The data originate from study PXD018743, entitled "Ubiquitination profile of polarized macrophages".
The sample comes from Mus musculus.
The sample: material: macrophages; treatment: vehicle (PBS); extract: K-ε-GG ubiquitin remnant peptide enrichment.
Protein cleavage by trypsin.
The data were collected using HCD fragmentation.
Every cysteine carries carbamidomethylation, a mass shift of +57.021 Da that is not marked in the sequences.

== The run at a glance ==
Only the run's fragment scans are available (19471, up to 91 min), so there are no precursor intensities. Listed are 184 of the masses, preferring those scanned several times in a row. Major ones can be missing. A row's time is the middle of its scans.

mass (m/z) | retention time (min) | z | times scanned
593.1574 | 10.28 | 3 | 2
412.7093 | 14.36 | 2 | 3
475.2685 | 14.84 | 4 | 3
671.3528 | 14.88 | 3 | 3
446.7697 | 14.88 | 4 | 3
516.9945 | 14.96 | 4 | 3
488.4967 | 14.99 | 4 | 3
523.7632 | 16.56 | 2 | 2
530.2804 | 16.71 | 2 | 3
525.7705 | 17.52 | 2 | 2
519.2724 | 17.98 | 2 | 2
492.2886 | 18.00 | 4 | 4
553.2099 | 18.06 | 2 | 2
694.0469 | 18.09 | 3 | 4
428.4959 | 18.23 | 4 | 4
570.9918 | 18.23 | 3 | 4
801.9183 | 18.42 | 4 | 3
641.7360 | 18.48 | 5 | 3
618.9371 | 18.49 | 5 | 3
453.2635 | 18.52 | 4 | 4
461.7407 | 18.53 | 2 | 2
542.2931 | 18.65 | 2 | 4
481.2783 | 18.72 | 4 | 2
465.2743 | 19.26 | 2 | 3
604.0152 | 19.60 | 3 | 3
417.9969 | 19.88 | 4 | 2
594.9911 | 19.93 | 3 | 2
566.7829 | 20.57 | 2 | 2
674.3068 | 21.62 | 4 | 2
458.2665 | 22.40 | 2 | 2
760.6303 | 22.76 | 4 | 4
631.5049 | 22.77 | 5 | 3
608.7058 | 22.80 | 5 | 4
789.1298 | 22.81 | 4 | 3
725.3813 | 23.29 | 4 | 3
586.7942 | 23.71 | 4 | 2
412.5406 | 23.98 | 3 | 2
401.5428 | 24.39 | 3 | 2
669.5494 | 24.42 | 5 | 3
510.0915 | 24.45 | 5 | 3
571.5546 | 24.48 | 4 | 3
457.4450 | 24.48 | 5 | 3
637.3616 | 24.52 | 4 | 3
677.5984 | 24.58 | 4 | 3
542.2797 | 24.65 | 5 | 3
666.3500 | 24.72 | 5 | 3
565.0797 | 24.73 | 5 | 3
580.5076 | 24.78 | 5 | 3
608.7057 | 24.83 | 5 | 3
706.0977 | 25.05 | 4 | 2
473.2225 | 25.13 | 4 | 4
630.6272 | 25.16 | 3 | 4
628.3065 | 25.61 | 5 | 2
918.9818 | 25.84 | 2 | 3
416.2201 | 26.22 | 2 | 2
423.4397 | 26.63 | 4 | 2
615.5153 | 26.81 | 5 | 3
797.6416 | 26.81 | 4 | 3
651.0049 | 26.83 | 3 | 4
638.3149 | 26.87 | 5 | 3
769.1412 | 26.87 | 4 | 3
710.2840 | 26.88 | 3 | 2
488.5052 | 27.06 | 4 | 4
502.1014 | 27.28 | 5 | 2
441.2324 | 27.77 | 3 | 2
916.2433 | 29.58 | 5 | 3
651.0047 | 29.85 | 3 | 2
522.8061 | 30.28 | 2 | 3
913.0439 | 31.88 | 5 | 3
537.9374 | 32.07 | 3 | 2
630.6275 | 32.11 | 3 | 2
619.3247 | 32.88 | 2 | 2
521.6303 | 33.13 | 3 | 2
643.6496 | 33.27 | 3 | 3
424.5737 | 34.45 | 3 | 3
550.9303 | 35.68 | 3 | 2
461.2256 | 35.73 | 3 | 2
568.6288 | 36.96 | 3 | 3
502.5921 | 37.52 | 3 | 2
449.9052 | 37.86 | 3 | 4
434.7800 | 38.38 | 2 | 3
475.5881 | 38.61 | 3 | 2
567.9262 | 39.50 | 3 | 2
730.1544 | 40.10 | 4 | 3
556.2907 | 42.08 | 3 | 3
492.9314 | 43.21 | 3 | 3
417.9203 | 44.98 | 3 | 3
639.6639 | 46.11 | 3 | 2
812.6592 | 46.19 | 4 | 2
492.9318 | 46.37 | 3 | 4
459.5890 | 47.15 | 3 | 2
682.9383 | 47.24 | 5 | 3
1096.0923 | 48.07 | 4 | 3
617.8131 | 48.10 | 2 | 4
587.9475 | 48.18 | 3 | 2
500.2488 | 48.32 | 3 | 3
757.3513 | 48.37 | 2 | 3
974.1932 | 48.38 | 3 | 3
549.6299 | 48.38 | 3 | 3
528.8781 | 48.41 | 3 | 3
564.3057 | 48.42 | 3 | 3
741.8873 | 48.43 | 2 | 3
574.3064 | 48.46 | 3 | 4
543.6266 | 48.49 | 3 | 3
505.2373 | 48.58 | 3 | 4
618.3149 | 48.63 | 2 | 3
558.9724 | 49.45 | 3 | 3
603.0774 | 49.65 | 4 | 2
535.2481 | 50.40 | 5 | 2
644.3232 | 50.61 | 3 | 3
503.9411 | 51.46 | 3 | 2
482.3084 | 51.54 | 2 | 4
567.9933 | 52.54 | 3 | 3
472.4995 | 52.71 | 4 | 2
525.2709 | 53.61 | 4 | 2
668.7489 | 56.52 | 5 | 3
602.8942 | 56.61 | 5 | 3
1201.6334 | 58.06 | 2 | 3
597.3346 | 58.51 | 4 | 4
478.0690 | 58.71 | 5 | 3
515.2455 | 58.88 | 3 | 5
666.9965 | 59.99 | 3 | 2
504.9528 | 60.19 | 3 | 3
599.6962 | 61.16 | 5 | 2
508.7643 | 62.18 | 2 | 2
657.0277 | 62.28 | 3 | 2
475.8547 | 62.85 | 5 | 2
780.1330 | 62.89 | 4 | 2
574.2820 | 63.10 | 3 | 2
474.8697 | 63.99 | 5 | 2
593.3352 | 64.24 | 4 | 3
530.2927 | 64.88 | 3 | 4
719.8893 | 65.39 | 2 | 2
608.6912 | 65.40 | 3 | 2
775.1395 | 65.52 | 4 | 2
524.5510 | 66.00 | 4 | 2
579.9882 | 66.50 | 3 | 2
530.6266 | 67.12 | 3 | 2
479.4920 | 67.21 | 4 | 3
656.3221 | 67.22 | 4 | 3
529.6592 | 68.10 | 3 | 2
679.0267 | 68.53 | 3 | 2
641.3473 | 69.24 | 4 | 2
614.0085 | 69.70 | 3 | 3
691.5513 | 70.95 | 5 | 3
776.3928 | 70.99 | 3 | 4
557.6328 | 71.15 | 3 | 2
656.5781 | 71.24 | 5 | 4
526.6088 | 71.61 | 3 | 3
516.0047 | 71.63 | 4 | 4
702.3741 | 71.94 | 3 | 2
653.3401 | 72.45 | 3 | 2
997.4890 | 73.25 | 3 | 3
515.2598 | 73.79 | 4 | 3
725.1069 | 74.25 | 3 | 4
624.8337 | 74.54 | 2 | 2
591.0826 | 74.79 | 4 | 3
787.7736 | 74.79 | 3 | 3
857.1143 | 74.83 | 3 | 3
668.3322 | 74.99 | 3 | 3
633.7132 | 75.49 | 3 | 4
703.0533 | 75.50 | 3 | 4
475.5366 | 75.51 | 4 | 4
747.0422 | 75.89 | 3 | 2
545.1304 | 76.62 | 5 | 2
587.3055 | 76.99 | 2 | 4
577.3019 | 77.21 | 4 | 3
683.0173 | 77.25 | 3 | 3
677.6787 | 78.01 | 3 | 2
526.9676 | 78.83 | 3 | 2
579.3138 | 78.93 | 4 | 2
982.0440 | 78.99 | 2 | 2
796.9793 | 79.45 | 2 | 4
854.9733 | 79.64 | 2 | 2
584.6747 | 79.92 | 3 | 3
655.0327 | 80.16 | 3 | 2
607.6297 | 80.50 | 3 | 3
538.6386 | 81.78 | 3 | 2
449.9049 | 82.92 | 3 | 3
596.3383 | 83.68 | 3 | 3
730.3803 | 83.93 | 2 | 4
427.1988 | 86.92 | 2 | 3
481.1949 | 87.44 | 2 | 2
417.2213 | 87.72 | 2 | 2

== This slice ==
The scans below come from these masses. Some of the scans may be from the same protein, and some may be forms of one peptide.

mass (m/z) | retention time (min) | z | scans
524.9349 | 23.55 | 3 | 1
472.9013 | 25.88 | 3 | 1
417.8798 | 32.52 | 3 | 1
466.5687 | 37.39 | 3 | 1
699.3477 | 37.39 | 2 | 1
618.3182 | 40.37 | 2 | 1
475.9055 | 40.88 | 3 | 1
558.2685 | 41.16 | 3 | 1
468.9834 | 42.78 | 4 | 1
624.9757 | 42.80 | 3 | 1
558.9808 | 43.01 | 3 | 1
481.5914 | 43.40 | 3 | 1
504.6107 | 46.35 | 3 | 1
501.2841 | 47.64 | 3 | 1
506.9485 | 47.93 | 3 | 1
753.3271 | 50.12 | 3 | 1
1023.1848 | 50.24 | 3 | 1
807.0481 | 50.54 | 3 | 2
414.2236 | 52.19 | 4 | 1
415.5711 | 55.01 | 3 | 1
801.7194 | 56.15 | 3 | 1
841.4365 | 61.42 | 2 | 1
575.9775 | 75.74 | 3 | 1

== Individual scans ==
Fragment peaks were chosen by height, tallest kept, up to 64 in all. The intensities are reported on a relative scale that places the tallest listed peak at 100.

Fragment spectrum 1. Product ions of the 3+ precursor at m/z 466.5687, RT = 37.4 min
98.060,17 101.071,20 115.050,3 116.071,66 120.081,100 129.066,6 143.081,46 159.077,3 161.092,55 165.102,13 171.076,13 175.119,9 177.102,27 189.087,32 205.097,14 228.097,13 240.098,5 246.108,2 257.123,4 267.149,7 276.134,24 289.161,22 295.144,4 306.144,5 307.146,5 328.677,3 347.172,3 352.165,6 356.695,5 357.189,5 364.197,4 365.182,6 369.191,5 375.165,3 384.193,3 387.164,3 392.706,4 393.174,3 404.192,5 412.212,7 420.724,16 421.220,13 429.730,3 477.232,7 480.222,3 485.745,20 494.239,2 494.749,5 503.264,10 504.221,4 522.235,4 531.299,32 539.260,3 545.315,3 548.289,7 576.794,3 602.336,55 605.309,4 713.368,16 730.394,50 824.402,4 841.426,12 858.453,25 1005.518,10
Candidate peptides:
- STGFFQQAK(gg)NR [0.99]
Protein: E3 ubiquitin-protein ligase RNF213 (Rnf213, E9Q555)
Fragment annotation: immonium Q (101.07), immonium F (120.08), internal TG (159.08), a2 (161.09), b2-H2O (171.08), y1 (175.12), internal GF-CO (177.10), b2 (189.09), internal GF (205.10), b3-H2O (228.10), b3 (246.11), internal QQ (257.12), internal FF-CO (267.15), internal FQ (276.13), y2 (289.16), internal FF (295.14), internal TGF (306.14), internal GFF (352.17), y5-NH3²⁺ (357.19), a4 (365.18), b4-H2O (375.17), b4 (393.17), internal FQQ (404.19), y6-NH3²⁺ (421.22), y6²⁺ (429.73), internal GFFQ (480.22), y7-NH3²⁺ (494.75), y7²⁺ (503.26), b5-H2O (522.24), y3 (531.30), y8²⁺ (576.79), y4 (602.34), y9²⁺ (605.31), y5-NH3 (713.37), y5 (730.39), y6-NH3 (841.43), y6 (858.45), y7 (1005.52)

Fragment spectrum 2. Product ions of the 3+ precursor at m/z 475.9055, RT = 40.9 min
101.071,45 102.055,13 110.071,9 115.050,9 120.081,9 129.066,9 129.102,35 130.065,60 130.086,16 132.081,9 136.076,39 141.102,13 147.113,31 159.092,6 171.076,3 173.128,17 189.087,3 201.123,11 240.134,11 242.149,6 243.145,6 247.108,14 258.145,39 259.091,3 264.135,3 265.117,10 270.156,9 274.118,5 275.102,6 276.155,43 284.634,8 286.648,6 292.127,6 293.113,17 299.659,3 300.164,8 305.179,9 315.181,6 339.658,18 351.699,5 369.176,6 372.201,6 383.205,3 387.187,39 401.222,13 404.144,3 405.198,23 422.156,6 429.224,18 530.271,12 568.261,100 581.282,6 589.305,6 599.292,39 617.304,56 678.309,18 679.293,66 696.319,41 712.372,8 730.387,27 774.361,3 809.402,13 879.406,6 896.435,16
Candidate peptides:
- K(gg)WTSLQYEEK [0.99]
Protein: E3 ubiquitin-protein ligase RNF213 (Rnf213, E9Q555)
Fragment annotation: immonium Q (101.07), immonium E (102.06), y1-H2O (129.10), y1-NH3 (130.09), immonium Y (136.08), y1 (147.11), immonium W (159.09), internal TS-H2O (171.08), internal SL-CO (173.13), internal TS (189.09), internal SL (201.12), internal LQ (242.15), y2-H2O (258.15), internal EE (259.09), internal QY-CO (264.14), internal YE-CO (265.12), internal YE-H2O (275.10), y2 (276.16), y4²⁺ (284.63), internal QY (292.13), internal YE (293.11), y5-H2O²⁺ (339.66), y3-H2O (387.19), internal YEE-H2O (404.14), y3 (405.20), internal YEE (422.16), b2 (429.22), b3 (530.27), y4 (568.26), a4 (589.31), b4-H2O (599.29), b4 (617.30), y5-H2O (678.31), y5-NH3 (679.29), y5 (696.32), b5-H2O (712.37), b5 (730.39), y6 (809.40), y7-NH3 (879.41), y7 (896.44)

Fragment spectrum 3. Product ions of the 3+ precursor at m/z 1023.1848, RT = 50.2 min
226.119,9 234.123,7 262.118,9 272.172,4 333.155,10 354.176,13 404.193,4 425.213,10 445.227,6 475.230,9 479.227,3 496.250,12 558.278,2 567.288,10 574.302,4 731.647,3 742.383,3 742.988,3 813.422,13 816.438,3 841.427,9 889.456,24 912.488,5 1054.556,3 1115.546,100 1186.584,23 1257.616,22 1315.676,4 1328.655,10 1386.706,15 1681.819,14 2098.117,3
Candidate peptides:
- NFAAAVK(gg)TQQAAAPQQAAAPEPTSAFNPR [0.99]
Protein: E3 ubiquitin-protein ligase RNF213 (Rnf213, E9Q555)
Fragment annotation: internal PQ (226.12), a2 (234.12), b2 (262.12), y2 (272.17), b3 (333.16), internal PQQ (354.18), b4 (404.19), internal APQQ (425.21), y8²⁺ (445.23), b5 (475.23), internal PQQAA (496.25), y10²⁺ (558.28), internal PQQAAA (567.29), b6 (574.30), b14²⁺ (742.38), b7 (816.44), y16²⁺ (841.43), y8 (889.46), y10 (1115.55), y11 (1186.58), y12 (1257.62), b12 (1315.68), y13 (1328.66), b13 (1386.71), y16 (1681.82)

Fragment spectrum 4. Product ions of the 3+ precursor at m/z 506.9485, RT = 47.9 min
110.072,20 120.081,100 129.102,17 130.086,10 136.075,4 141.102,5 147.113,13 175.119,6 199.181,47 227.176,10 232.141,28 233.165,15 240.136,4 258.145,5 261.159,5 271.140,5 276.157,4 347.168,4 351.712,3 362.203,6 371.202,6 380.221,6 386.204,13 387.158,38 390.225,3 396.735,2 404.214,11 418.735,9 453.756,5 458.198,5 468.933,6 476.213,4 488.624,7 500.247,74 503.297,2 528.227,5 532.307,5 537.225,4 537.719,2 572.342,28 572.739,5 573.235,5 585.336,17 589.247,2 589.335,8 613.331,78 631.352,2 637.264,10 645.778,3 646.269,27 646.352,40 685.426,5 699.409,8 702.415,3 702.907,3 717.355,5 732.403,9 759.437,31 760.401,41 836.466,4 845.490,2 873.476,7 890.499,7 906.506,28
Candidate peptides:
- RDDLLFLK(gg)QEK [0.99]
Protein: E3 ubiquitin-protein ligase RNF213 (Rnf213, E9Q555)
Fragment annotation: immonium F (120.08), y1-H2O (129.10), y1-NH3 (130.09), y1 (147.11), internal LL-CO (199.18), internal LL (227.18), internal LF-CO (233.17), y2-H2O (258.15), internal LF (261.16), y2 (276.16), internal K(gg)Q (371.20), y5²⁺ (380.22), y3-H2O (386.20), b3 (387.16), y3 (404.21), y6²⁺ (453.76), b4 (500.25), internal FLK(gg) (503.30), a5 (585.34), b5 (613.33), internal FLK(gg)Q (631.35), y4 (646.35), a6 (732.40), y5 (759.44), b6 (760.40), a7 (845.49), b7 (873.48), y6 (906.51)

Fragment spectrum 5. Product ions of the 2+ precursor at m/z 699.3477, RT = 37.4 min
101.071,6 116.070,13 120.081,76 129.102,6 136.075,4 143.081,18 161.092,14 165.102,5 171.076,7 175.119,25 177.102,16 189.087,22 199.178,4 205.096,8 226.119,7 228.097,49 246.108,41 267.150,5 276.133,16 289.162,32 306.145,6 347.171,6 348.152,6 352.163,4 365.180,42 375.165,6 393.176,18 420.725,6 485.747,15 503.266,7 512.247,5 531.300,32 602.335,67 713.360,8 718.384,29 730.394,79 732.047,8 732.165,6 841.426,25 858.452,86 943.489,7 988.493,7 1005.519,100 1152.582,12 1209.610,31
Same neutral mass as scan 1, at another charge and at about the same time. Recurring here: scan 1's y1, y2, y3, y4, y5, y6, y7 and y7²⁺.
Candidate peptides:
- STGFFQQAK(gg)NR [0.99]
Protein: E3 ubiquitin-protein ligase RNF213 (Rnf213, E9Q555)
Fragment annotation: immonium Q (101.07), immonium F (120.08), a2 (161.09), b2-H2O (171.08), y1 (175.12), internal GF-CO (177.10), b2 (189.09), internal GF (205.10), b3-H2O (228.10), b3 (246.11), internal FQ (276.13), y2 (289.16), internal TGF (306.15), internal GFF (352.16), a4 (365.18), b4-H2O (375.17), b4 (393.18), y7²⁺ (503.27), y3 (531.30), y4 (602.34), y5 (730.39), y6-NH3 (841.43), y6 (858.45), y7-NH3 (988.49), y7 (1005.52), y8 (1152.58), y9 (1209.61)

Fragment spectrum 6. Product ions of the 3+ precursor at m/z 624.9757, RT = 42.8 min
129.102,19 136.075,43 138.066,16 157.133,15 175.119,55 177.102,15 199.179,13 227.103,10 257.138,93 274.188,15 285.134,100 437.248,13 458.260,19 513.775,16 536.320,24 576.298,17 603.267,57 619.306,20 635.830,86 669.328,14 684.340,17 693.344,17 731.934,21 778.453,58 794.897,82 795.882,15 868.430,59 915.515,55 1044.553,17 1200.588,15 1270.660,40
Candidate peptides:
- HFGFNPEEHK(gg)VYVR [0.99]
Protein: E3 ubiquitin-protein ligase RNF213 (Rnf213, E9Q555)
Fragment annotation: immonium Y (136.08), y1 (175.12), internal PE (227.10), a2 (257.14), y2 (274.19), b2 (285.13), y3 (437.25), y6²⁺ (458.26), y7-H2O²⁺ (513.78), y4 (536.32), b5 (603.27), prec-NH3³⁺ (619.31), y9²⁺ (635.83), y10-NH3²⁺ (684.34), y5 (778.45), y12²⁺ (794.90), y13²⁺ (868.43), y6 (915.52), y7 (1044.55), y9 (1270.66)

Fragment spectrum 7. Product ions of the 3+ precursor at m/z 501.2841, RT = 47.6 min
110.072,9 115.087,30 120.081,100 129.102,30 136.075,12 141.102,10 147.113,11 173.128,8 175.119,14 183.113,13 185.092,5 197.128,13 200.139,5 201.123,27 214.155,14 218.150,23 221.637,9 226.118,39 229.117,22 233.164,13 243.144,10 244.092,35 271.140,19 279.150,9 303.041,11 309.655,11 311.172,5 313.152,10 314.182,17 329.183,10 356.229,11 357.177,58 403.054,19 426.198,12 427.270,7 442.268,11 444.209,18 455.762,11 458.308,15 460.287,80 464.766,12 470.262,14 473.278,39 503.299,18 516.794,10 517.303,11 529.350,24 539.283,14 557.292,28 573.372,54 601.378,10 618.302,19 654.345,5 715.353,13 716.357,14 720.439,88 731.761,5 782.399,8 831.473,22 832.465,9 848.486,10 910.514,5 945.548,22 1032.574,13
Candidate peptides:
- LDQISPQFIK(gg)AK [0.99]
Protein: E3 ubiquitin-protein ligase RNF213 (Rnf213, E9Q555)
Fragment annotation: immonium F (120.08), y1-H2O (129.10), y1 (147.11), internal SP (185.09), y2-H2O (200.14), a2 (201.12), y2 (218.15), internal PQ (226.12), b2 (229.12), internal DQ (244.09), internal SPQ (313.15), internal K(gg)A (314.18), a3 (329.18), internal IK(gg) (356.23), b3 (357.18), a4 (442.27), internal DQIS (444.21), y3 (460.29), y7-NH3²⁺ (464.77), b4 (470.26), y7²⁺ (473.28), internal FIK(gg) (503.30), y8²⁺ (516.79), b5-H2O (539.28), b5 (557.29), y4 (573.37), b6 (654.35), y5 (720.44), b7 (782.40), y6-NH3 (831.47), y7 (945.55), y8 (1032.57)

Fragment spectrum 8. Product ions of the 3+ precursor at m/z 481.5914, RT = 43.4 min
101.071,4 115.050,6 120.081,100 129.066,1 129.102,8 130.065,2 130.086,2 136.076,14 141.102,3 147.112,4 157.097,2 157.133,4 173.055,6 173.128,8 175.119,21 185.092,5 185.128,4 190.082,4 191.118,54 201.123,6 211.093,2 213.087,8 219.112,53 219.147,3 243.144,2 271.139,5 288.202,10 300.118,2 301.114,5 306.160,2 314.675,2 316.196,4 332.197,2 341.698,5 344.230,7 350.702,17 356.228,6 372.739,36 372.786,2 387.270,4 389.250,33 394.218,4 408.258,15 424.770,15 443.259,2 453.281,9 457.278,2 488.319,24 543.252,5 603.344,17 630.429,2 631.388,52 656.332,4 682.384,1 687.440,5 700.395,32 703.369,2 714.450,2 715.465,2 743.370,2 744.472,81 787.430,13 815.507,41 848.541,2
Candidate peptides:
- DGQK(gg)ISPDTVLR [0.99]
Protein: E3 ubiquitin-protein ligase RNF213 (Rnf213, E9Q555)
Fragment annotation: immonium Q (101.07), b2 (173.06), y1 (175.12), y2 (288.20), internal SPD (300.12), b3 (301.11), y6-H2O²⁺ (341.70), y6²⁺ (350.70), y3 (387.27), y7²⁺ (394.22), internal K(gg)IS (443.26), y4 (488.32), b4 (543.25), y5 (603.34), b5 (656.33), y6-H2O (682.38), y6 (700.40), b6 (743.37), y7 (787.43)

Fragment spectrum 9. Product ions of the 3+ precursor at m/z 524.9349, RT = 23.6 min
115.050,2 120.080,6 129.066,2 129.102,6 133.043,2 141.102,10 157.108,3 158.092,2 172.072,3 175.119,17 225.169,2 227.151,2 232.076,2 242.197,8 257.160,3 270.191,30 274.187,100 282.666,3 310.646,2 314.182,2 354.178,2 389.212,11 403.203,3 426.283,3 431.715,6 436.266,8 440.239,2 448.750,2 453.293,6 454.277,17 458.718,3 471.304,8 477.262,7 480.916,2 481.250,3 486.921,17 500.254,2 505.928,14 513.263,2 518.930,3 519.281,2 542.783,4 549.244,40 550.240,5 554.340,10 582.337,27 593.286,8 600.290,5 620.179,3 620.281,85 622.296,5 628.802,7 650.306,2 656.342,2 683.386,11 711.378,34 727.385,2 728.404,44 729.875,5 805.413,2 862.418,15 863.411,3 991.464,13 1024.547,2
Candidate peptides:
- RLPSQEK(gg)ACDVR [0.99]
Protein: E3 ubiquitin-protein ligase RNF213 (Rnf213, E9Q555)
Fragment annotation: immonium C(cam) (133.04), y1-H2O (157.11), y1-NH3 (158.09), y1 (175.12), internal AC (232.08), a2 (242.20), y2-NH3 (257.16), b2 (270.19), y2 (274.19), b5-H2O²⁺ (282.67), y5²⁺ (310.65), internal K(gg)A (314.18), y3 (389.21), a4 (426.28), y6²⁺ (431.72), b4-H2O (436.27), b4 (454.28), b7²⁺ (477.26), prec-H2O³⁺ (518.93), y4 (549.24), a5 (554.34), b5 (582.34), y5 (620.28), b10²⁺ (650.31), a6 (683.39), b6 (711.38), y6 (862.42), y7 (991.46), b8 (1024.55)

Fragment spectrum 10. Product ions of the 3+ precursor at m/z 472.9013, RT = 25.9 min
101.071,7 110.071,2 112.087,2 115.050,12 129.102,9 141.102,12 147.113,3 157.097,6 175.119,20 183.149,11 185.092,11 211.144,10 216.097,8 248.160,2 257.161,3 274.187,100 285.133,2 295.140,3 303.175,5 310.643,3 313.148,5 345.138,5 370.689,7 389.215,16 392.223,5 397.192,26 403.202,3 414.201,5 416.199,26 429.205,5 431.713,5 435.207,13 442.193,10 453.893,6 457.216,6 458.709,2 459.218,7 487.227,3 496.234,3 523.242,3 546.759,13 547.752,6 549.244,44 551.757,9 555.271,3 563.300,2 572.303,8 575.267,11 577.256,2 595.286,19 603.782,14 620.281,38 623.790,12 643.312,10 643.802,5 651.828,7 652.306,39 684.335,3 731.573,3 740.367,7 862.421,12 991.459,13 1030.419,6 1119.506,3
Relative to scan 9, the neutral mass is about 156.10 Da lighter. The peaks in common include scan 9's y2, y3, y4, y5, y5²⁺, y6, y6²⁺ and y7. Moved by the same mass: that scan's b6 to 555.27 (b5 here).
Candidate peptides:
- LPSQEK(gg)ACDVR [0.99]
Protein: E3 ubiquitin-protein ligase RNF213 (Rnf213, E9Q555)
Fragment annotation: immonium Q (101.07), immonium R-NH3 (112.09), internal PS-CO (157.10), y1 (175.12), a2 (183.15), internal PS (185.09), b2 (211.14), internal SQ (216.10), y2-NH3 (257.16), y2 (274.19), internal PSQ-H2O (295.14), y5²⁺ (310.64), internal PSQ (313.15), internal SQE (345.14), y3 (389.22), y6²⁺ (431.71), y10³⁺ (435.21), internal PSQE (442.19), y7-H2O²⁺ (487.23), y7²⁺ (496.23), y4 (549.24), b5 (555.27), y9²⁺ (603.78), y5 (620.28), y10²⁺ (652.31), internal PSQEK(gg) (684.34), y6 (862.42), y7 (991.46)

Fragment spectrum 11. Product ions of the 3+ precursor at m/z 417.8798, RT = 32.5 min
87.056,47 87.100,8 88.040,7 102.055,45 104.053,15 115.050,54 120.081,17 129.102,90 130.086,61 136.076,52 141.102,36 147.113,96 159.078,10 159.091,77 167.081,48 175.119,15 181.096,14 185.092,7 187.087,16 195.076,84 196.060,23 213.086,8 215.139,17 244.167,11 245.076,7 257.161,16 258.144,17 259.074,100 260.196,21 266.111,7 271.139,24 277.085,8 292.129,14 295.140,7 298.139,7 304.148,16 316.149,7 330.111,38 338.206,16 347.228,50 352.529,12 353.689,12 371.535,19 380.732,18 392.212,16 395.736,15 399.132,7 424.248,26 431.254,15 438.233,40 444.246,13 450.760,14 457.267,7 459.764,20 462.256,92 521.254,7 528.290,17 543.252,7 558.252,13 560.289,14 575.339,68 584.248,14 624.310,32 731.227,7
Candidate peptides:
- EM(ox)ASK(gg)LDSLK [0.99]
Protein: E3 ubiquitin-protein ligase RNF213 (Rnf213, E9Q555)
Fragment annotation: immonium D (88.04), a1 (102.06), immonium M (104.05), y1-H2O (129.10), y1-NH3 (130.09), y1 (147.11), b2-CH4SO (213.09), b2-H2O (259.07), y2 (260.20), b2 (277.09), internal LDS-H2O (298.14), internal LDS (316.15), b3-H2O (330.11), y3 (347.23), y4-H2O (444.25), y4 (462.26), y5 (575.34)

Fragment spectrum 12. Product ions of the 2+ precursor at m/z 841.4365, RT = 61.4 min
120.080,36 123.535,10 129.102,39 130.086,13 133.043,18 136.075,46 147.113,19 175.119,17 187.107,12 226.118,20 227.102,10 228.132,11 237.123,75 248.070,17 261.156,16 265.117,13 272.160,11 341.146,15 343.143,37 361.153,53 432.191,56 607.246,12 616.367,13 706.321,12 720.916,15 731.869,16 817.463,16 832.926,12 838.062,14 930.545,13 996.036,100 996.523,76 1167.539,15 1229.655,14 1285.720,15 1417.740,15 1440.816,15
Candidate peptides:
- TYSTEELK(gg)ELLNK [0.90]
Protein: E3 ubiquitin-protein ligase RNF213 (Rnf213, E9Q555)
Fragment annotation: y1-H2O (129.10), y1-NH3 (130.09), immonium Y (136.08), y1 (147.11), a2 (237.12), y2 (261.16), b2 (265.12), y5 (616.37), prec-NH3²⁺ (832.93), y9 (1229.66), y11 (1417.74)

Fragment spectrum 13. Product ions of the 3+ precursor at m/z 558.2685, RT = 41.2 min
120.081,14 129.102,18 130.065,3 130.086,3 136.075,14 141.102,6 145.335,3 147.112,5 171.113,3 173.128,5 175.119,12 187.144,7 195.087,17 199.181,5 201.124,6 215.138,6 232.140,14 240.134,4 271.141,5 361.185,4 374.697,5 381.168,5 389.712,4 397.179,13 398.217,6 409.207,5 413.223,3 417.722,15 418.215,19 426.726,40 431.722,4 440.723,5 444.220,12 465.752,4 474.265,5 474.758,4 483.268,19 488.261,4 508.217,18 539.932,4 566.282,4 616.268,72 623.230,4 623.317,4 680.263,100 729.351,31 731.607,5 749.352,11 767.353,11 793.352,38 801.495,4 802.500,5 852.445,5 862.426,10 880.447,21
Candidate peptides:
- HGWK(gg)GSLLGDM(ox)EGR [0.99]
Protein: E3 ubiquitin-protein ligase RNF213 (Rnf213, E9Q555)
Fragment annotation: internal LG (171.11), internal SL-CO (173.13), y1 (175.12), b2 (195.09), internal SL (201.12), y2 (232.14), y3 (361.19), b3 (381.17), y7²⁺ (397.18), b7-H2O²⁺ (431.72), b7²⁺ (440.72), y4-CH4SO (444.22), b8-H2O²⁺ (488.26), y4 (508.22), y6-CH4SO (616.27), y6 (680.26), y7-CH4SO (729.35), b6-H2O (749.35), b6 (767.35), y7 (793.35), a7 (852.45), b7-H2O (862.43), b7 (880.45)

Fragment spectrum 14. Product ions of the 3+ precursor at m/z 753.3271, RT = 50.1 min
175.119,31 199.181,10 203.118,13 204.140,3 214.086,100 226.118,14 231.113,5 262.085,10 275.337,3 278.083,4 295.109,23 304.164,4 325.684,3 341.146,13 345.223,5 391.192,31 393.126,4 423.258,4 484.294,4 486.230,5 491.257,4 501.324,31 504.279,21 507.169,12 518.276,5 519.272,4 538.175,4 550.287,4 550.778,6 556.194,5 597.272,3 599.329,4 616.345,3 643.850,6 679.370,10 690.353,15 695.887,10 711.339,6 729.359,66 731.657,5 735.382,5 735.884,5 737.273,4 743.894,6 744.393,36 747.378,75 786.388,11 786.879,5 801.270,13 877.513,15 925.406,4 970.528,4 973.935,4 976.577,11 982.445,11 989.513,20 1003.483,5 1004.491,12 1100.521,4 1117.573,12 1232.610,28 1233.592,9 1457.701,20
Candidate peptides:
- FM(ox)CTMNPQDQK(gg)GWISER [0.90]
Protein: E3 ubiquitin-protein ligase RNF213 (Rnf213, E9Q555)
Fragment annotation: y1 (175.12), internal PQ (226.12), b2-CH4SO (231.11), internal CT (262.09), b2 (295.11), y2 (304.16), internal PQD (341.15), y3 (391.19), internal CTM (393.13), internal DQK(gg) (486.23), y4 (504.28), internal CTMN (507.17), b4-H2O (538.18), y8-H2O²⁺ (550.29), y8-NH3²⁺ (550.78), b4 (556.19), internal K(gg)GWI (599.33), y5 (690.35), internal PQDQK(gg) (711.34), y11²⁺ (729.36), b6-CH4SO (737.27), y6 (747.38), y12²⁺ (786.39), b6 (801.27), b14-H2O²⁺ (925.41), y15-NH3²⁺ (973.94), y15²⁺ (982.45), y7 (989.51), y8 (1117.57), y9 (1232.61), y11 (1457.70)

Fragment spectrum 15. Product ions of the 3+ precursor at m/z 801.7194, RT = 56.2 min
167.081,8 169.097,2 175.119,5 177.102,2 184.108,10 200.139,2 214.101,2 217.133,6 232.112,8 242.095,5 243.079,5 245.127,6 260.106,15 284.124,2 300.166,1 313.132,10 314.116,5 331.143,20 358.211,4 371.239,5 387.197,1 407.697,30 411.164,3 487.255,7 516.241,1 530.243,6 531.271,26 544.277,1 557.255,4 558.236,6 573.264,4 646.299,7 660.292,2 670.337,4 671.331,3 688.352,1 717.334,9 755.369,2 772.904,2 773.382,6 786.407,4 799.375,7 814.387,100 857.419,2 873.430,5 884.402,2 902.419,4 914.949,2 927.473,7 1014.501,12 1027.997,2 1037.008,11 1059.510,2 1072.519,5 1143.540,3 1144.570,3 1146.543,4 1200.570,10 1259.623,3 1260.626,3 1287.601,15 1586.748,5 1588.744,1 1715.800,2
Candidate peptides:
- QMAPFLEGK(gg)SGESLPADCPVR [0.99]
Protein: E3 ubiquitin-protein ligase RNF213 (Rnf213, E9Q555)
Fragment annotation: internal AP (169.10), y1 (175.12), internal PF-CO (217.13), a2 (232.11), b2-H2O (242.10), b2-NH3 (243.08), internal PF (245.13), b2 (260.11), internal PAD (284.12), internal GK(gg) (300.17), b3-H2O (313.13), b3-NH3 (314.12), b3 (331.14), internal PFL (358.21), y3 (371.24), internal GK(gg)S (387.20), y7²⁺ (407.70), b4-NH3 (411.16), internal PFLE (487.26), internal EGK(gg)S (516.24), y4 (531.27), internal PFLEG (544.28), b5-H2O (557.26), b5-NH3 (558.24), y5 (646.30), b6-H2O (670.34), b6-NH3 (671.33), b6 (688.35), y6 (717.33), b7-H2O (799.38), y7 (814.39), y16²⁺ (914.95), y8 (927.47), y9 (1014.50), y18-H2O²⁺ (1028.00), y18²⁺ (1037.01), y19²⁺ (1072.52), y10 (1143.54), y11 (1200.57), y12 (1287.60), y14 (1586.75), y15 (1715.80)

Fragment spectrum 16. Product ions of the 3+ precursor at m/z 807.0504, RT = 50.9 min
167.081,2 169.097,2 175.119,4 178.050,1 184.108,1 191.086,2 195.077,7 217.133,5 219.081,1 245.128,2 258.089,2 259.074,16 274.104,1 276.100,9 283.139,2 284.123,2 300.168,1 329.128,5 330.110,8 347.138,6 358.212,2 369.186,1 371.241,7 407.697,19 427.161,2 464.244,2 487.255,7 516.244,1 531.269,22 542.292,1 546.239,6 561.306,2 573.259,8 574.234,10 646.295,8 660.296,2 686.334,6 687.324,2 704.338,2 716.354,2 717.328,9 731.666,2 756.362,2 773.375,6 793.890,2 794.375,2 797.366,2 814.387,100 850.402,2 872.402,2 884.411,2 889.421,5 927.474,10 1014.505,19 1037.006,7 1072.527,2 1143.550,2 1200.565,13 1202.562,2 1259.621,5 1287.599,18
Compared with scan 15, this peptide measures about 15.99 Da heavier. The peaks in common include that scan's y7²⁺, y8, y9, y10, y11, y12, y18²⁺ and y19²⁺. Shifted by that mass: that scan's b2 to 276.10, b3 to 347.14, b6 to 704.34.
Candidate peptides:
- QM(ox)APFLEGK(gg)SGESLPADCPVR [0.99]
Protein: E3 ubiquitin-protein ligase RNF213 (Rnf213, E9Q555)
Fragment annotation: internal AP (169.10), y1 (175.12), internal M(ox)A-CO (191.09), internal PF-CO (217.13), internal M(ox)A (219.08), internal PF (245.13), b2-H2O (258.09), b2-NH3 (259.07), internal SGE (274.10), b2 (276.10), b3-CH4SO (283.14), internal PAD (284.12), internal GK(gg) (300.17), b3-H2O (329.13), b3-NH3 (330.11), b3 (347.14), internal PFL (358.21), y3 (371.24), y7²⁺ (407.70), b4-NH3 (427.16), y8²⁺ (464.24), internal PFLE (487.26), internal EGK(gg)S (516.24), y4 (531.27), internal LEGK(gg) (542.29), b5-NH3 (574.23), y5 (646.30), b6-H2O (686.33), b6-NH3 (687.32), b6 (704.34), y6 (717.33), y13-H2O²⁺ (756.36), y14²⁺ (793.89), b14-H2O²⁺ (794.38), y7-NH3 (797.37), y7 (814.39), b8-H2O (872.40), y8 (927.47), y9 (1014.51), y18²⁺ (1037.01), y19²⁺ (1072.53), y10 (1143.55), y11 (1200.57), b10-NH3 (1202.56), y12 (1287.60)

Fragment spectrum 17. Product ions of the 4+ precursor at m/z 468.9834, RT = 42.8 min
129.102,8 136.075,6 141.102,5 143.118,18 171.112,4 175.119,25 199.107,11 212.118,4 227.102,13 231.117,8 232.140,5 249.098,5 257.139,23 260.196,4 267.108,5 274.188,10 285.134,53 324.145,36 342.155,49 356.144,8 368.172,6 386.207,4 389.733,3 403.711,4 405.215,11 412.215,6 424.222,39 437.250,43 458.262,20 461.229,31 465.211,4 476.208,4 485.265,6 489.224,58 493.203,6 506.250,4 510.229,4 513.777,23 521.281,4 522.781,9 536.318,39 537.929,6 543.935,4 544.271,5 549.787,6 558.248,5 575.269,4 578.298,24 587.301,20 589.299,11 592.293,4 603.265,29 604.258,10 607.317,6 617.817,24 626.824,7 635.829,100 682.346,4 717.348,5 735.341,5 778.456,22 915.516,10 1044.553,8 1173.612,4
The same neutral mass as scan 6, in a different charge state and at about the same time. Recurring here: scan 6's y2, y3, y4, y5, y6, y6²⁺, y7 and y9²⁺.
Candidate peptides:
- HFGFNPEEHK(gg)VYVR [0.99]
Protein: E3 ubiquitin-protein ligase RNF213 (Rnf213, E9Q555)
Fragment annotation: immonium Y (136.08), y1 (175.12), internal PE-CO (199.11), internal PE (227.10), internal EH-H2O (249.10), a2 (257.14), internal EH (267.11), y2 (274.19), b2 (285.13), b3-H2O (324.15), b3 (342.16), internal PEE (356.14), y5²⁺ (389.73), y9³⁺ (424.22), y3 (437.25), y6²⁺ (458.26), a4 (461.23), b4 (489.22), internal PEEH (493.20), y7-H2O²⁺ (513.78), y7²⁺ (522.78), y4 (536.32), a5 (575.27), y8-H2O²⁺ (578.30), y8²⁺ (587.30), b5 (603.27), y9-H2O²⁺ (626.82), y9²⁺ (635.83), internal PEEHK(gg) (735.34), y5 (778.46), y6 (915.52), y7 (1044.55)

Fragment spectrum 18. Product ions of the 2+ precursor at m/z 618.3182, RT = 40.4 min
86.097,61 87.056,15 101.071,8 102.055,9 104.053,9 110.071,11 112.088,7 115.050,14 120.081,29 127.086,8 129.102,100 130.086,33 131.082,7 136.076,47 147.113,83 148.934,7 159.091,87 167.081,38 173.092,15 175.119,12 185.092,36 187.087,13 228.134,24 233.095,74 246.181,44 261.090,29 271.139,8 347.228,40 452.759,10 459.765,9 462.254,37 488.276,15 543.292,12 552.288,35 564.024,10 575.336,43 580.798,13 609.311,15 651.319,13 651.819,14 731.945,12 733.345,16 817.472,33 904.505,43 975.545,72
Against scan 11, this peptide measures about 16.00 Da lighter. The peaks in common include that scan's y1, y3, y4 and y5. Moved by the same mass: that scan's b2 to 261.09.
Candidate peptides:
- EMASK(gg)LDSLK [0.99]
Protein: E3 ubiquitin-protein ligase RNF213 (Rnf213, E9Q555)
Fragment annotation: immonium L/I (86.10), a1 (102.06), immonium M (104.05), y1-H2O (129.10), y1-NH3 (130.09), y1 (147.11), a2 (233.10), b2 (261.09), y3 (347.23), y7²⁺ (452.76), y4 (462.25), y8²⁺ (488.28), y5 (575.34), prec-H2O²⁺ (609.31), y6 (817.47), y7 (904.51), y8 (975.55)

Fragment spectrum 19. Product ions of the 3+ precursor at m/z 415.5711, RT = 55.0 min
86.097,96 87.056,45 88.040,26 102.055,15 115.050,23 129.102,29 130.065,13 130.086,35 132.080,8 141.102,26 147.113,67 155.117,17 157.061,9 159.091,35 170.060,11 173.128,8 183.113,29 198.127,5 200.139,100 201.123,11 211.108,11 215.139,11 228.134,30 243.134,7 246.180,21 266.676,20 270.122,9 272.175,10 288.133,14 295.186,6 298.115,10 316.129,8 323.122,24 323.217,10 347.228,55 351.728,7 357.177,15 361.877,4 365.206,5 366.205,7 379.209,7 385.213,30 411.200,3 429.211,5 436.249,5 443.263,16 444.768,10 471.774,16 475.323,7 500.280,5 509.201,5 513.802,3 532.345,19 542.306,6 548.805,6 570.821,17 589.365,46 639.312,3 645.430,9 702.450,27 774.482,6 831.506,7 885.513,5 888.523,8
Candidate peptides:
- NLEWLK(gg)TVK [0.99]
Protein: E3 ubiquitin-protein ligase RNF213 (Rnf213, E9Q555)
Fragment annotation: immonium L/I (86.10), a1 (87.06), immonium E (102.06), y1-H2O (129.10), y1-NH3 (130.09), y1 (147.11), immonium W (159.09), internal TV-CO (173.13), internal TV-H2O (183.11), a2 (200.14), internal TV (201.12), b2-NH3 (211.11), internal LE-CO (215.14), b2 (228.13), internal LE (243.13), y2 (246.18), internal EW-CO (288.13), y4²⁺ (295.19), internal EW (316.13), y3 (347.23), y5²⁺ (351.73), b3 (357.18), internal LEW-H2O (411.20), internal LEW (429.21), internal K(gg)TV (443.26), y6²⁺ (444.77), y7-H2O²⁺ (500.28), internal WLK(gg) (542.31), y4 (589.37), b5-NH3 (639.31), y5 (702.45), y6 (888.52)

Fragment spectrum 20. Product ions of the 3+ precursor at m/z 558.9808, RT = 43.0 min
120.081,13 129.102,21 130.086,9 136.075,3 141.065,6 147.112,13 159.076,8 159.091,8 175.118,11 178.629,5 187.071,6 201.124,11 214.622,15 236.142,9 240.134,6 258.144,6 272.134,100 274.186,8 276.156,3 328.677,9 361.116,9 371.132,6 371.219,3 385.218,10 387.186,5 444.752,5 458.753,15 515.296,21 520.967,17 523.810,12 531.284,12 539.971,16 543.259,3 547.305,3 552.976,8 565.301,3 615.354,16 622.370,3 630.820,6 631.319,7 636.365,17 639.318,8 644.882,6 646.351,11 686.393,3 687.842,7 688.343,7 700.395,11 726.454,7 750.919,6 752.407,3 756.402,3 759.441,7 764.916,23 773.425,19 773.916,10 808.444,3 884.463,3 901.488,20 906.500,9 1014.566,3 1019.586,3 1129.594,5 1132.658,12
Relative to scan 4, this peptide measures about 156.10 Da heavier. The peaks in common include scan 4's y1, y2, y4, y5 and y6. Shifted by that mass: that scan's b3 to 543.26 (b4 here).
Candidate peptides:
- RRDDLLFLK(gg)QEK [0.99]
Protein: E3 ubiquitin-protein ligase RNF213 (Rnf213, E9Q555)
Fragment annotation: immonium F (120.08), y1-H2O (129.10), y1-NH3 (130.09), y1 (147.11), b3²⁺ (214.62), y2-H2O (258.14), b4²⁺ (272.13), y2 (276.16), b5²⁺ (328.68), y5-H2O²⁺ (371.22), b6²⁺ (385.22), y3-NH3 (387.19), y6-H2O²⁺ (444.75), b7²⁺ (458.75), b8²⁺ (515.30), b4 (543.26), prec-H2O³⁺ (552.98), y9-H2O²⁺ (615.35), b9²⁺ (636.37), b5-NH3 (639.32), y4 (646.35), b10²⁺ (700.40), y11-H2O²⁺ (750.92), b6-NH3 (752.41), b11-NH3²⁺ (756.40), y5 (759.44), b11²⁺ (764.92), y6 (906.50), y7 (1019.59), y8 (1132.66)

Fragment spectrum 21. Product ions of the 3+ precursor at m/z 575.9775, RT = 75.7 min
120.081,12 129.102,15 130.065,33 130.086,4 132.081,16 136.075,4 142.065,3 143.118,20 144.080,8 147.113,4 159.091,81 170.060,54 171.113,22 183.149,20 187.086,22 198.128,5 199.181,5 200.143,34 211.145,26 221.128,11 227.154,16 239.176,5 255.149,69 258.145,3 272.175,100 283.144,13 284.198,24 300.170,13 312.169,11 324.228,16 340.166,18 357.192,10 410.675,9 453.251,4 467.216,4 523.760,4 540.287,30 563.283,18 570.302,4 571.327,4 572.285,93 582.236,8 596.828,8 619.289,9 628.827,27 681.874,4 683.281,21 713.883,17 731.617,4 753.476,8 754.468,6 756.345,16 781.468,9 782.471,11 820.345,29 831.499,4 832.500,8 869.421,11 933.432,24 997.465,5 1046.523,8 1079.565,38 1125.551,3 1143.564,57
Candidate peptides:
- WLGILPLLHTCM(ox)QK [0.99]
Protein: E3 ubiquitin-protein ligase RNF213 (Rnf213, E9Q555)
Fragment annotation: y1-H2O (129.10), y1-NH3 (130.09), internal LG-CO (143.12), y1 (147.11), immonium W (159.09), internal LG (171.11), internal LP-CO (183.15), internal LP (211.15), y2-NH3 (258.15), a2 (272.18), internal LGI (284.20), b2 (300.17), internal ILP (324.23), b3 (357.19), y6²⁺ (410.68), y7²⁺ (467.22), y8²⁺ (523.76), y9-CH4SO²⁺ (540.29), y9-H2O²⁺ (563.28), prec-NH3³⁺ (570.30), y9²⁺ (572.29), y4 (582.24), y10-CH4SO²⁺ (596.83), y5-CH4SO (619.29), y10²⁺ (628.83), y5 (683.28), y12²⁺ (713.88), y6-CH4SO (756.35), y6 (820.35), y7 (933.43), y9-CH4SO (1079.57), y9-H2O (1125.55), y9 (1143.56)

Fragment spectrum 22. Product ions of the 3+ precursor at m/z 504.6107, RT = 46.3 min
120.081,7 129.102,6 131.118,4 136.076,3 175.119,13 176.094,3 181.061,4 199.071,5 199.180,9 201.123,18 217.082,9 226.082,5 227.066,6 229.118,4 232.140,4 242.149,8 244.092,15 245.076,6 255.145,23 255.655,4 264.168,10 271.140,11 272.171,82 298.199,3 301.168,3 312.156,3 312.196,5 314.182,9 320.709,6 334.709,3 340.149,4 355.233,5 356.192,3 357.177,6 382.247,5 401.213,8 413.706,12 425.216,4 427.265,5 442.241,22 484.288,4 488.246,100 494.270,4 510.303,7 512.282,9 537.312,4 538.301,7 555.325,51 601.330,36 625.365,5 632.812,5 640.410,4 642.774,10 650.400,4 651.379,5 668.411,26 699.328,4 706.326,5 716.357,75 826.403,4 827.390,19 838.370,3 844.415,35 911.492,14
Candidate peptides:
- AK(gg)QLLQDISEPR [0.99]
Protein: E3 ubiquitin-protein ligase RNF213 (Rnf213, E9Q555)
Fragment annotation: y1 (175.12), internal SE-H2O (199.07), internal IS (201.12), internal SE (217.08), internal DI (229.12), internal QL (242.15), internal QD (244.09), y2-NH3 (255.15), y2 (272.17), y5²⁺ (301.17), b2 (314.18), b5²⁺ (334.71), internal QLL (355.23), internal LQD (357.18), y3 (401.21), y7-H2O²⁺ (413.71), b3-NH3 (425.22), b3 (442.24), internal K(gg)QL (484.29), y4 (488.25), b4-H2O (537.31), b4-NH3 (538.30), b4 (555.33), y5 (601.33), a5 (640.41), b5-H2O (650.40), b5-NH3 (651.38), b5 (668.41), y6-NH3 (699.33), y6 (716.36), y7-H2O (826.40), y7-NH3 (827.39), y7 (844.42), b7 (911.49)

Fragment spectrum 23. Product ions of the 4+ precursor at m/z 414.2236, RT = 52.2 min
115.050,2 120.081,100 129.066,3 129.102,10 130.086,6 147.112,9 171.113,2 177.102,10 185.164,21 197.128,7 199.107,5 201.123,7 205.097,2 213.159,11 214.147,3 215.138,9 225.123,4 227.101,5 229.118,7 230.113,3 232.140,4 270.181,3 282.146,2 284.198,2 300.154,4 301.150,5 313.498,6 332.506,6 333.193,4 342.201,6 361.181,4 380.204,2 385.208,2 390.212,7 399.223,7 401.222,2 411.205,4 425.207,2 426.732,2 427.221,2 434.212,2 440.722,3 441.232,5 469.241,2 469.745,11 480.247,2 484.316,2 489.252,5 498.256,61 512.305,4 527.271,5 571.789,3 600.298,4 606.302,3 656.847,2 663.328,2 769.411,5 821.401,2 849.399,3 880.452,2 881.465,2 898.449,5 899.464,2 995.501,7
Candidate peptides:
- LVEIGFPEK(gg)HGWK [0.99]
Protein: E3 ubiquitin-protein ligase RNF213 (Rnf213, E9Q555)
Fragment annotation: immonium F (120.08), y1-H2O (129.10), y1-NH3 (130.09), y1 (147.11), internal IG (171.11), internal GF-CO (177.10), a2 (185.16), internal PE-CO (199.11), internal VE-CO (201.12), internal GF (205.10), b2 (213.16), internal PE (227.10), internal VE (229.12), y6³⁺ (300.15), y7³⁺ (332.51), y2 (333.19), b3 (342.20), internal K(gg)H (380.20), y5²⁺ (385.21), y3 (390.21), internal VEIG (399.22), y6-H2O²⁺ (440.72), b11³⁺ (441.23), internal PEK(gg) (469.24), y7-H2O²⁺ (489.25), y7²⁺ (498.26), b5 (512.31), y4 (527.27), y8²⁺ (571.79), y9²⁺ (600.30), internal PEK(gg)H (606.30), y10²⁺ (656.85), y5 (769.41), internal PEK(gg)HGW (849.40), y6 (898.45), y7 (995.50)

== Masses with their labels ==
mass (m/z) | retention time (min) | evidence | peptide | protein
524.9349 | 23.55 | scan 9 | RLPSQEK(gg)ACDVR | Rnf213
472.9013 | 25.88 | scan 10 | LPSQEK(gg)ACDVR | Rnf213
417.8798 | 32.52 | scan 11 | EM(ox)ASK(gg)LDSLK | Rnf213
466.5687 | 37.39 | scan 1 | STGFFQQAK(gg)NR | Rnf213
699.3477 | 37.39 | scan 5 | STGFFQQAK(gg)NR | Rnf213
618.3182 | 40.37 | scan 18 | EMASK(gg)LDSLK | Rnf213
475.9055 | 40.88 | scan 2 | K(gg)WTSLQYEEK | Rnf213
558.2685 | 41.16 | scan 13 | HGWK(gg)GSLLGDM(ox)EGR | Rnf213
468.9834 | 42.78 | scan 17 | HFGFNPEEHK(gg)VYVR | Rnf213
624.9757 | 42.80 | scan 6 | HFGFNPEEHK(gg)VYVR | Rnf213
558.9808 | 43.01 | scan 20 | RRDDLLFLK(gg)QEK | Rnf213
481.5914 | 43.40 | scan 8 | DGQK(gg)ISPDTVLR | Rnf213
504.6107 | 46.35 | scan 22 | AK(gg)QLLQDISEPR | Rnf213
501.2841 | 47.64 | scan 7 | LDQISPQFIK(gg)AK | Rnf213
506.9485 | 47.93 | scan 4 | RDDLLFLK(gg)QEK | Rnf213
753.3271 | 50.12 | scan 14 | FM(ox)CTMNPQDQK(gg)GWISER | Rnf213
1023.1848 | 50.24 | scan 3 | NFAAAVK(gg)TQQAAAPQQAAAPEPTSAFNPR | Rnf213
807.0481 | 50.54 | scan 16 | QM(ox)APFLEGK(gg)SGESLPADCPVR | Rnf213
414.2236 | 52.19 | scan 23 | LVEIGFPEK(gg)HGWK | Rnf213
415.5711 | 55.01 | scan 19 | NLEWLK(gg)TVK | Rnf213
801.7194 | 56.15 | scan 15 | QMAPFLEGK(gg)SGESLPADCPVR | Rnf213
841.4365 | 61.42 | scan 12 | TYSTEELK(gg)ELLNK | Rnf213
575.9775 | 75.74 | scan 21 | WLGILPLLHTCM(ox)QK | Rnf213

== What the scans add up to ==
- Scans 1, 2, 3, 4, 5, 6, 7, 8, 9, 10, 11, 12, 13, 14, 15, 16, 17, 18, 19, 20, 21, 22 and 23: 19 peptides of E3 ubiquitin-protein ligase RNF213 (Rnf213, E9Q555). These scans cover residues 317-345, 359-372, 475-485, 547-556, 569-589, 664-677, 915-937, 1103-1114, 1120-1131, 1195-1204, 1286-1302, 1356-1377, 1478-1486, 1516-1527 and 1542-1554 of its 5148 residues.